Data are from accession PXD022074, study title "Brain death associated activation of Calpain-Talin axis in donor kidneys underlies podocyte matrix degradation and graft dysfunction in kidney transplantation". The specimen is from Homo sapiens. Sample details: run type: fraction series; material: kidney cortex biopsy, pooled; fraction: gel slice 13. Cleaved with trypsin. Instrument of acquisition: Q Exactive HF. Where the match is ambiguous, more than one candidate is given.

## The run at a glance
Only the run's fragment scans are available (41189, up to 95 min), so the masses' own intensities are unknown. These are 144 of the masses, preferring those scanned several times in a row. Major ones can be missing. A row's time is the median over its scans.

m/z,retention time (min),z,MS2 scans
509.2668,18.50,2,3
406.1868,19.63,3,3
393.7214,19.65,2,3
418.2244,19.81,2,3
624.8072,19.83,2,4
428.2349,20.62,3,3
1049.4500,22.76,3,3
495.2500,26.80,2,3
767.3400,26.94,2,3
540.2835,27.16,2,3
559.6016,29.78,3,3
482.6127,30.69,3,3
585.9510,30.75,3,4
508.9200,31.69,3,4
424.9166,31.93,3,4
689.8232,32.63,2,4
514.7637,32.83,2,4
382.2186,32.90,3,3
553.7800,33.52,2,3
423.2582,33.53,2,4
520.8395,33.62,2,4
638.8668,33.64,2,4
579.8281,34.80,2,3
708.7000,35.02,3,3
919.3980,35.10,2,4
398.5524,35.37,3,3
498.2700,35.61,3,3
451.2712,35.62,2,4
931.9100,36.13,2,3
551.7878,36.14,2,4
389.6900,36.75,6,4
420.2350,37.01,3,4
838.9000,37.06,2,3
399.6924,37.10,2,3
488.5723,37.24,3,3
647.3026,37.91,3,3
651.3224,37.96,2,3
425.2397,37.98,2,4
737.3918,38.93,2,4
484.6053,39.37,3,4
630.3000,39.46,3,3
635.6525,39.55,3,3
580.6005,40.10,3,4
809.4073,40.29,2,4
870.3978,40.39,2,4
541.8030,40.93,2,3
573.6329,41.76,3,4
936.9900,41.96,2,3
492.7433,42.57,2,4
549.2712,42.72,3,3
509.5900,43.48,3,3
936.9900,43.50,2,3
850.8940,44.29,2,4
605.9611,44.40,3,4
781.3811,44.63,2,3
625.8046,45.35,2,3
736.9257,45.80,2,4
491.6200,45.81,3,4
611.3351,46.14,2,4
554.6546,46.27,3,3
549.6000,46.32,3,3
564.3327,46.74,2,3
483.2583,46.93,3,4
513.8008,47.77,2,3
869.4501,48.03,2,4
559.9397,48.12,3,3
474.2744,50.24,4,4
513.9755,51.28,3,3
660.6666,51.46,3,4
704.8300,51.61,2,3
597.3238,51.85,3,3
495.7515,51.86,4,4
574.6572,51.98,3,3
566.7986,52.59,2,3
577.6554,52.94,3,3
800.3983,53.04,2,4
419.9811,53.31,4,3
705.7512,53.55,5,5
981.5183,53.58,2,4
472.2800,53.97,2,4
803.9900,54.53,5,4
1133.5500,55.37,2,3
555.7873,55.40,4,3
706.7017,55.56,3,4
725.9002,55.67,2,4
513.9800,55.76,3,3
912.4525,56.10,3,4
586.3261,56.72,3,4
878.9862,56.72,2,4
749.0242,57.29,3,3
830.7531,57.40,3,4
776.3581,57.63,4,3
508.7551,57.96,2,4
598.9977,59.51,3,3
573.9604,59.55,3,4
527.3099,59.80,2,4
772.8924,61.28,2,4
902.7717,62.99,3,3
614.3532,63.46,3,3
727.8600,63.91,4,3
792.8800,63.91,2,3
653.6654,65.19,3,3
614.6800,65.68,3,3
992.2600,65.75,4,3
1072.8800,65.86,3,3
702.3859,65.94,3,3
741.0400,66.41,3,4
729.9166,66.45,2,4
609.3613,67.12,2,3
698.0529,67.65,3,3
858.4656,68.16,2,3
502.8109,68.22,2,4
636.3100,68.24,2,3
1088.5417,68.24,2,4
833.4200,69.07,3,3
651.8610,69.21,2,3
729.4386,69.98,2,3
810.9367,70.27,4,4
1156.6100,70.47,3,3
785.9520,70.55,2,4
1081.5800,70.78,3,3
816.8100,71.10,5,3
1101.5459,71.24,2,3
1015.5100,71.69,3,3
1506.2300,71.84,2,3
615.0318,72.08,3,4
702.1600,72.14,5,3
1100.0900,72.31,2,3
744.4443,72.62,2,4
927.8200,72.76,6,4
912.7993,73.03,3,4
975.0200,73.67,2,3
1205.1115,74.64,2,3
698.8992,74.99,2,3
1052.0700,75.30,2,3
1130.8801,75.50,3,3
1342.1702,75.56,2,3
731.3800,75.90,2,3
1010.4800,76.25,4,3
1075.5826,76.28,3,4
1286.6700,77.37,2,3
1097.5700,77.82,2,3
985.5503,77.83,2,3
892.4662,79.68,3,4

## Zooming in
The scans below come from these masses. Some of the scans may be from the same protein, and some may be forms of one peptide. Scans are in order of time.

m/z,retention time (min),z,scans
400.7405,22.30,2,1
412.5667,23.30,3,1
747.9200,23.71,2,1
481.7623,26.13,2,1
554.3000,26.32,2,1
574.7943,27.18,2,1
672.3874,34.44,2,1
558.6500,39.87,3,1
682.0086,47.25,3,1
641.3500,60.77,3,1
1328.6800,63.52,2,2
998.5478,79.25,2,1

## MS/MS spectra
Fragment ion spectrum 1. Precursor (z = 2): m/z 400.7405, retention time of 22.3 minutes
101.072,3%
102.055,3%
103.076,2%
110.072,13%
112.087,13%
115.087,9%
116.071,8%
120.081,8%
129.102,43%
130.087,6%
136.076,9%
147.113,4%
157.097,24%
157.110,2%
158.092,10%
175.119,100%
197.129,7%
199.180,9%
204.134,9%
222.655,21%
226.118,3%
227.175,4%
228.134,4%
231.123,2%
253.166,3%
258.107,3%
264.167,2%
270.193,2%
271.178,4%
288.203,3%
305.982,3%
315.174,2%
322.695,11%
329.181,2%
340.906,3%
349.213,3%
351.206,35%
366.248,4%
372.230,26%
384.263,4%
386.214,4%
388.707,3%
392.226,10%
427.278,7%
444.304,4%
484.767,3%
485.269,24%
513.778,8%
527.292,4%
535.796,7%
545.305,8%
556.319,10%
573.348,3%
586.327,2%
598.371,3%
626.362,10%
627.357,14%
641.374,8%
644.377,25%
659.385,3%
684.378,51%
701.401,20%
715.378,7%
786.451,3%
Fragment matches: 175.119 (y1 +R), 444.304 (y3 +LR), 573.348 (y4 +E), 322.695 (y5^2+ +A), 701.401 (y6 +G), 351.206 (y6^2+), 157.097 (b2 +VG), 228.134 (b3 +A), 626.362 (b6 +ELR), 157.110 (y1-18), 158.092 (y1-17), 427.278 (y3-17), 556.319 (y4-17), 627.357 (y5-17), 684.378 (y6-17), 129.102 (a2), 598.371 (a6), 392.226 (parent-17^2+), 258.107 (int(GAE)), 270.193 (int(LR)), 102.055 (imm(E)), 112.087 (imm(R-17))
Peptide candidates:
  VGAELRR: 95%
Source protein: Glycerate kinase (GLYCTK, Q8IVS8)

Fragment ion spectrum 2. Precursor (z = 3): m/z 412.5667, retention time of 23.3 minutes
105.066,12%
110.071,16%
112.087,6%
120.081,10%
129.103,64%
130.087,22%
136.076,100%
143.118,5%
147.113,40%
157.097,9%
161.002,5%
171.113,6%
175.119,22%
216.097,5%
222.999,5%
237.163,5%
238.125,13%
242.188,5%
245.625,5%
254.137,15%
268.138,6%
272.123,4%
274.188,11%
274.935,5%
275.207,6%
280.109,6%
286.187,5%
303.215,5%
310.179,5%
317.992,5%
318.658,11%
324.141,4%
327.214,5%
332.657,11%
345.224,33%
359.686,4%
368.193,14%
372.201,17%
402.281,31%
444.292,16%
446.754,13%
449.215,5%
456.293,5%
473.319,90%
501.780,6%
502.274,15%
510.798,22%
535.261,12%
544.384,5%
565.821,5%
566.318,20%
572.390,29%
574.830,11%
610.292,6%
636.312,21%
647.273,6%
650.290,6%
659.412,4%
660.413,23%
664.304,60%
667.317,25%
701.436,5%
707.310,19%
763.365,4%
Fragment matches: 147.113 (y1 +K), 303.215 (y2 +R), 402.281 (y3 +V), 473.319 (y4 +A), 237.163 (y4^2+), 572.390 (y5 +V), 701.436 (y6 +E), 510.798 (y8^2+ +RY), 574.830 (y9^2+ +Q), 216.097 (b2 +SQ), 372.201 (b3 +R), 535.261 (b4 +Y), 268.138 (b4^2+), 664.304 (b5 +E), 332.657 (b5^2+), 763.365 (b6 +V), 129.103 (y1-18), 130.087 (y1-17), 286.187 (y2-17), 456.293 (y4-17), 565.821 (y9-18^2+), 566.318 (y9-17^2+), 647.273 (b5-17), 324.141 (b5-17^2+), 636.312 (a5), 143.118 (int(VA-28)), 171.113 (int(VA)), 327.214 (int(AVR)), 449.215 (int(RYE)), 112.087 (imm(R-17)), 136.076 (imm(Y))
Peptide candidates:
  SQRYEVAVRK: 99%
Source protein: Peroxisomal acyl-coenzyme A oxidase 1 (ACOX1, Q15067)

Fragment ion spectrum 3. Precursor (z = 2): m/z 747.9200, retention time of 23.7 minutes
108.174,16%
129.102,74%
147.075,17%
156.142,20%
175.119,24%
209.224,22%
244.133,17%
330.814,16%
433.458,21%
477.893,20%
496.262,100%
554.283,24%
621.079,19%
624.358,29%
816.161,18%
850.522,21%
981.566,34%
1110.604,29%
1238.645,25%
Fragment matches: 175.119 (y1 +R), 496.262 (y4 +PHS), 624.358 (y5 +K), 850.522 (y7 +LL), 981.566 (y8 +M), 1110.604 (y9 +E), 1238.645 (y10 +Q)
Peptide candidates:
  AGKQEMLLKPHSR: 90%
Source protein: Glycerate kinase (GLYCTK, Q8IVS8)

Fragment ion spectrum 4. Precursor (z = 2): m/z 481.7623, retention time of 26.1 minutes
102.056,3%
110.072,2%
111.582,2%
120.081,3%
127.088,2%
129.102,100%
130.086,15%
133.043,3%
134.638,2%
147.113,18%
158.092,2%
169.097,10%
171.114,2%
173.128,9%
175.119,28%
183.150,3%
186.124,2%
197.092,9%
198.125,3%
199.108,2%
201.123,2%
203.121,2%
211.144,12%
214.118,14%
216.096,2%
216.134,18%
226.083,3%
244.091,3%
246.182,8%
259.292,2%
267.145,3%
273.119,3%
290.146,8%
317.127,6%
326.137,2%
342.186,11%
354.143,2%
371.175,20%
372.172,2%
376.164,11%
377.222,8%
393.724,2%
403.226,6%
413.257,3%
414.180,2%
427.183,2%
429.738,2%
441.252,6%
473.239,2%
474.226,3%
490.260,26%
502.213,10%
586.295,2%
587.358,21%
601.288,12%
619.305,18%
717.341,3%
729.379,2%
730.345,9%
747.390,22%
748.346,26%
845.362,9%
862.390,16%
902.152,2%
Fragment matches: 147.113 (y1 +K), 246.182 (y2 +V), 377.222 (y3 +M), 587.358 (y5 +PL), 747.390 (y6 +C(+57.02)), 216.134 (b2 +SK), 376.164 (b3 +C(+57.02)), 586.295 (b5 +PL), 717.341 (b6 +M), 129.102 (y1-18), 130.086 (y1-17), 198.125 (b2-18), 199.108 (b2-17), 342.186 (int(PLM)), 371.175 (int(C(+57.02)PL)), 441.252 (int(PLMV)), 502.213 (int(C(+57.02)PLM)), 133.043 (imm(C(cam)))
Peptide candidates:
  SKC(+57.02)PLMVK: 98%
Source protein: Transthyretin (TTR, P02766)

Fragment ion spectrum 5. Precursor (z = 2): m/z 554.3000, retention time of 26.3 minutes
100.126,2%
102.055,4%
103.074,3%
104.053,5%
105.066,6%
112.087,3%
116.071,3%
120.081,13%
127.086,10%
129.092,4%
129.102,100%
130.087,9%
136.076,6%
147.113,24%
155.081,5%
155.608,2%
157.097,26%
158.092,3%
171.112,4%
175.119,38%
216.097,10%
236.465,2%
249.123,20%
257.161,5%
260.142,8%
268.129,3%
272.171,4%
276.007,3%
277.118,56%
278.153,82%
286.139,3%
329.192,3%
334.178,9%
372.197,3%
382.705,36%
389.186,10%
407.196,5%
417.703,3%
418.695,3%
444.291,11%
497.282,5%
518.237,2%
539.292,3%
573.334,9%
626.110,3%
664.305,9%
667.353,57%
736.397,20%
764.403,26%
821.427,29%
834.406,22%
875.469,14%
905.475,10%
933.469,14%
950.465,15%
Against scan 2, the neutral mass is about 128.09 Da lighter. Recurring here: that scan's b2, b3 and b5. Shifted by that mass: that scan's y2 to 175.119 (y1 here), y5 to 444.291 (y4 here), y6 to 573.334 (y5 here).
Fragment matches: 175.119 (y1 +R), 444.291 (y4 +VAV), 573.334 (y5 +E), 736.397 (y6 +Y), 216.097 (b2 +SQ), 372.197 (b3 +R), 664.305 (b5 +YE), 834.406 (b7 +VA), 417.703 (b7^2+), 933.469 (b8 +V), 158.092 (y1-17), 257.161 (y2-17), 875.469 (y7-17), 518.237 (b4-17), 905.475 (a8), 102.055 (imm(E)), 112.087 (imm(R-17)), 136.076 (imm(Y))
Peptide candidates:
  SQRYEVAVR: 99%
Source protein: Peroxisomal acyl-coenzyme A oxidase 1 (ACOX1, Q15067)

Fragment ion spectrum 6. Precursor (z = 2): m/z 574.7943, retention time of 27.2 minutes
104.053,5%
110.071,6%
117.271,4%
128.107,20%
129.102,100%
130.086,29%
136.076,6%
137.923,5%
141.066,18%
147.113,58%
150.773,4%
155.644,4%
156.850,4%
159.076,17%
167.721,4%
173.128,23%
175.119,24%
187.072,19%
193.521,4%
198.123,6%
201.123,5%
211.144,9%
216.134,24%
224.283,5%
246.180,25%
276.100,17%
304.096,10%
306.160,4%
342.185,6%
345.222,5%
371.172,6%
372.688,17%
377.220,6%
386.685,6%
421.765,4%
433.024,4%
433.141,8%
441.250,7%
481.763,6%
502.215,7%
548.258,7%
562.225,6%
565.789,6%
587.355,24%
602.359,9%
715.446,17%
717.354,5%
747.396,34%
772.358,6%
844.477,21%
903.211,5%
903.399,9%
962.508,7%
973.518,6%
Compared with scan 4, this peptide measures about 186.06 Da heavier. The peaks in common include that scan's y1, y2, y3, y5 and y6. Moved by the same mass: scan 4's b3 to 562.225 (b5 here), b5 to 772.358 (b7 here), b6 to 903.399 (b8 here).
Fragment matches: 147.113 (y1 +K), 246.180 (y2 +V), 377.220 (y3 +M), 587.355 (y5 +PL), 747.396 (y6 +C(+57.02)), 962.508 (y8 +SK), 481.763 (y8^2+), 187.072 (b2 +GE), 562.225 (b5 +SKC(+57.02)), 772.358 (b7 +PL), 386.685 (b7^2+), 903.399 (b8 +M), 129.102 (y1-18), 130.086 (y1-17), 159.076 (a2), 565.789 (parent-18^2+), 342.185 (int(PLM)), 371.172 (int(C(+57.02)PL)), 441.250 (int(PLMV)), 502.215 (int(C(+57.02)PLM)), 104.053 (imm(M))
Peptide candidates:
  GESKC(+57.02)PLMVK: 99%
Source protein: Transthyretin (TTR, P02766)

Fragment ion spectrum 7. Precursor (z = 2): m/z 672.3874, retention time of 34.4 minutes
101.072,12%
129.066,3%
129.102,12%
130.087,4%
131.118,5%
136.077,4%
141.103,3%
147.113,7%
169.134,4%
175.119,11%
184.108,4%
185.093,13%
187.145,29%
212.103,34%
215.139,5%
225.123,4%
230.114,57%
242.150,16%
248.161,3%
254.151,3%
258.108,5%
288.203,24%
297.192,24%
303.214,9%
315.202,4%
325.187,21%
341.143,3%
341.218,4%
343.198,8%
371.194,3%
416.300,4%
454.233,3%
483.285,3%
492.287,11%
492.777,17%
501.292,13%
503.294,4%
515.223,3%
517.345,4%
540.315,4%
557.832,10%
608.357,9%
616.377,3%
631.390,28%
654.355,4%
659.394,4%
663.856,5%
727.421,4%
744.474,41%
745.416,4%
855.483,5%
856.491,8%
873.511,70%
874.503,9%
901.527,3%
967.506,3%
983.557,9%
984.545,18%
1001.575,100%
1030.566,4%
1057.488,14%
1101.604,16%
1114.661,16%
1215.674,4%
Fragment matches: 147.113 (y1 +K), 303.214 (y2 +R), 416.300 (y3 +I), 517.345 (y4 +T), 631.390 (y5 +N), 744.474 (y6 +L), 873.511 (y7 +E), 1001.575 (y8 +Q), 501.292 (y8^2+), 1114.661 (y9 +I), 557.832 (y9^2+), 608.357 (y10^2+ +T), 129.066 (b2 +GA), 230.114 (b3 +T), 343.198 (b4 +I), 129.102 (y1-18), 130.087 (y1-17), 856.491 (y7-17), 983.557 (y8-18), 984.545 (y8-17), 492.287 (y8-18^2+), 492.777 (y8-17^2+), 212.103 (b3-18), 325.187 (b4-18), 454.233 (b5-17), 101.072 (a2), 315.202 (a4), 187.145 (int(TI-28)), 215.139 (int(TI)), 242.150 (int(IQ)), 258.108 (int(QE)), 371.194 (int(IQE))
Peptide candidates:
  GATIQELNTIRK: 99%
Source protein: Glycerate kinase (GLYCTK, Q8IVS8)

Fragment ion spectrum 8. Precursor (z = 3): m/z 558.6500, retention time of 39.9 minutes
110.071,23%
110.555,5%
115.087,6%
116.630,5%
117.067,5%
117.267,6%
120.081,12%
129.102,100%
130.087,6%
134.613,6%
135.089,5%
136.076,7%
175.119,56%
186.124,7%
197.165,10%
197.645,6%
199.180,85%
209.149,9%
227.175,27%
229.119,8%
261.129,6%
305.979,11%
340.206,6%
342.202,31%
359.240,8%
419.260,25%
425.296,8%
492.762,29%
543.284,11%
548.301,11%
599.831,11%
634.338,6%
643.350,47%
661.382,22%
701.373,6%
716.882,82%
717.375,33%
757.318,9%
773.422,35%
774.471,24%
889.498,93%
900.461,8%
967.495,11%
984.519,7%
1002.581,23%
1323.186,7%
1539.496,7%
Fragment matches: 175.119 (y1 +R), 984.519 (y8), 492.762 (y8^2+), 543.284 (y9^2+ +T), 599.831 (y10^2+ +L), 643.350 (y11^2+ +S), 716.882 (y12^2+ +F), 773.422 (y13^2+ +L), 967.495 (y8-17), 634.338 (y11-18^2+), 186.124 (b3-18^2+), 120.081 (imm(F))
Peptide candidates:
  KLFSLTPAEVEQRR: 99%
Source protein: Sorting nexin-17 (SNX17, Q15036)
Likely co-fragmented peptide: ILDLIESGKK, 2+, precursor 558.34. Ions: 227.175 (b2), 342.202 (b3), 419.260 (y4), 548.301 (y5), 774.471 (y7), 889.498 (y8), 1002.581 (y9)

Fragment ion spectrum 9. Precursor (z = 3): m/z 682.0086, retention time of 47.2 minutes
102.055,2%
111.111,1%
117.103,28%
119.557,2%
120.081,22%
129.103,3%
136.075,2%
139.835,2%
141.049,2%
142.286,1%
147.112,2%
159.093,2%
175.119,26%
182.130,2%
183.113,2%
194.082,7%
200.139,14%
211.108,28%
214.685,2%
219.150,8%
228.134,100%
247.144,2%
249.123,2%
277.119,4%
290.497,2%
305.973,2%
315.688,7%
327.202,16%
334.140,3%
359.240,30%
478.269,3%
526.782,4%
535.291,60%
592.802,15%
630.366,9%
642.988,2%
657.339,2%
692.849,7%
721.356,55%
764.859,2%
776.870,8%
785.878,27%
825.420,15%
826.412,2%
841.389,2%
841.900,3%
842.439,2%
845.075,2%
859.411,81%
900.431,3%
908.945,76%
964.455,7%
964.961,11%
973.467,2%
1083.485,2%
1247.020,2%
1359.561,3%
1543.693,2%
Fragment matches: 175.119 (y1 +R), 359.240 (y3 +AL), 630.366 (y5 +RD), 315.688 (y5^2+), 478.269 (y8^2+ +LPD), 535.291 (y9^2+ +N), 592.802 (y10^2+ +D), 692.849 (y12^2+ +AE), 721.356 (y13^2+ +G), 859.411 (y15^2+ +FE), 908.945 (y16^2+ +V), 228.134 (b2 +VQ), 327.202 (b3 +V), 785.878 (b14^2+), 825.420 (y7-17), 526.782 (y9-17^2+), 900.431 (y16-17^2+), 964.455 (y17-17^2+), 211.108 (b2-17), 776.870 (b14-18^2+), 200.139 (a2), 219.150 (int(VF-28)), 247.144 (int(VF)), 249.123 (int(FE-28)), 277.119 (int(FE)), 334.140 (int(FEG)), 102.055 (imm(E)), 120.081 (imm(F)), 964.961 (y17-17^2+ isotope)
Peptide candidates:
  VQVFEGAEDNLPDRDALR: 99%
Source protein: Glycerate kinase (GLYCTK, Q8IVS8)

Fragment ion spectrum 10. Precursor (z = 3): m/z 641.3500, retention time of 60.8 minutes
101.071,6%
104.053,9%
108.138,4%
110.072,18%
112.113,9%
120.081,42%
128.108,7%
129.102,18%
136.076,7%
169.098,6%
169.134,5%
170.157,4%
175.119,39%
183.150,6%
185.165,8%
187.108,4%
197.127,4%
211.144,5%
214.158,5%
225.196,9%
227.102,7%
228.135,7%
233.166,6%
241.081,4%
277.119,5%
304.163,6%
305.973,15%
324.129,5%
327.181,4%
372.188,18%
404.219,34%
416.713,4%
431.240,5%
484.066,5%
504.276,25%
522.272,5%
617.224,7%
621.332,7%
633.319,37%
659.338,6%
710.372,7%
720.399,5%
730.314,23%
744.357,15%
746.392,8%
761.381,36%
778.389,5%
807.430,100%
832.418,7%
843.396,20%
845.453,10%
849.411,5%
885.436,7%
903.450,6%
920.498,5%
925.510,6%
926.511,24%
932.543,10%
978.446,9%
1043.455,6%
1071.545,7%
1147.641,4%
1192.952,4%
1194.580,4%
Fragment matches: 175.119 (y1 +R), 327.181 (y5^2+), 710.372 (y6 +G), 807.430 (y7 +P), 404.219 (y7^2+), 1147.641 (y11), 832.418 (b8), 903.450 (b9 +A), 372.188 (b3-17), 885.436 (b9-18), 101.071 (a1), 214.158 (a2), 183.150 (int(LP-28)), 211.144 (int(LP)), 228.135 (int(AVG)), 277.119 (int(FE)), 633.319 (int(PGPMLH)), 104.053 (imm(M)), 110.072 (imm(H)), 120.081 (imm(F))
Peptide candidates:
  QLFESAVGAVLPGPMLHR: 90%
Source protein: Glycerate kinase (GLYCTK, Q8IVS8)

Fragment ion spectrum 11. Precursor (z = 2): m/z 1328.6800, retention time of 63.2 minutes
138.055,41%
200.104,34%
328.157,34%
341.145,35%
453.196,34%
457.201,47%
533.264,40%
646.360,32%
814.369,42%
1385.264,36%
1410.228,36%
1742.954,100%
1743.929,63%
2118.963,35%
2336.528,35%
Fragment matches: 533.264 (y5), 646.360 (y6 +L), 200.104 (b2 +AQ), 328.157 (b3 +Q), 457.201 (b4 +E), 814.369 (b7 +TQQ)
Peptide candidates:
  AQQETQQVPTEEVSLEVLLSNGQK selected as M+1: 90%
Source protein: Sorting nexin-17 (SNX17, Q15036)

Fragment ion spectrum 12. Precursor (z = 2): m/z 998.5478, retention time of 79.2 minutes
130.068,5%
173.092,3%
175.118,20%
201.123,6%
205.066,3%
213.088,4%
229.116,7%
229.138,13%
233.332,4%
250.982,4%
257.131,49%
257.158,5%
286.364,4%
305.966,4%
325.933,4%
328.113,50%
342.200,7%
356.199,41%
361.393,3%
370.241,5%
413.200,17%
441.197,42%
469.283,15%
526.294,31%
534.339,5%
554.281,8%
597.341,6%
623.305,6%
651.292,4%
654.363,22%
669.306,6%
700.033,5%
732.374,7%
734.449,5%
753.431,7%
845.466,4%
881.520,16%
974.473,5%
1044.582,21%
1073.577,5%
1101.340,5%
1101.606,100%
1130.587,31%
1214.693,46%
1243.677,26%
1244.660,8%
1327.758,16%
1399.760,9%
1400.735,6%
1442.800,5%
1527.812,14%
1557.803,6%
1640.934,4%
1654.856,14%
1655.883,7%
Fragment matches: 175.118 (y1 +R), 534.339 (y4 +FLV), 734.449 (y6 +SL), 881.520 (y7 +F), 1044.582 (y8 +Y), 1101.606 (y9 +G), 1214.693 (y10 +I), 1327.758 (y11 +L), 1442.800 (y12 +D), 1557.803 (y13 +D), 1654.856 (y14 +P), 229.116 (b2 +LD), 342.200 (b3 +L), 554.281 (b5 +PD), 669.306 (b6 +D), 257.158 (y2-17), 370.241 (y3-17), 651.292 (b6-18), 201.123 (a2), 328.113 (int(PDD)), 441.197 (int(DLPD))
Peptide candidates:
  LDLPDDLIGYFSLFLVR: 99%
Source protein: Sorting nexin-17 (SNX17, Q15036)

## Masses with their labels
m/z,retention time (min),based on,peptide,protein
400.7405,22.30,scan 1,VGAELRR,GLYCTK
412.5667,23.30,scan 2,SQRYEVAVRK,ACOX1
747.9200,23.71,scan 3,AGKQEMLLKPHSR,GLYCTK
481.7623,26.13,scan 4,SKC(+57.02)PLMVK,TTR
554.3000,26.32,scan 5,SQRYEVAVR,ACOX1
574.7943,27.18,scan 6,GESKC(+57.02)PLMVK,TTR
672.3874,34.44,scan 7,GATIQELNTIRK,GLYCTK
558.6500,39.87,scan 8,KLFSLTPAEVEQRR,SNX17
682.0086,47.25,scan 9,VQVFEGAEDNLPDRDALR,GLYCTK
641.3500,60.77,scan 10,QLFESAVGAVLPGPMLHR,GLYCTK
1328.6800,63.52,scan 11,AQQETQQVPTEEVSLEVLLSNGQK selected as M+1,SNX17
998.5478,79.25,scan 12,LDLPDDLIGYFSLFLVR,SNX17

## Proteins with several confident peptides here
- Scans 1, 3, 7, 9 and 10: 5 peptides of Glycerate kinase (GLYCTK, Q8IVS8). These scans cover residues 40-57, 123-153, 206-217 and 430-436 of its 523 residues.
- Scans 2 and 5: 2 peptides of Peroxisomal acyl-coenzyme A oxidase 1 (ACOX1, Q15067). These scans cover residues 57-66 of its 660 residues.
- Scans 4 and 6: 2 peptides of Transthyretin (TTR, P02766). These scans cover residues 26-35 of its 147 residues.
- Scans 8, 11 and 12: 3 peptides of Sorting nexin-17 (SNX17, Q15036). These scans cover residues 63-76, 105-128 and 150-166 of its 470 residues.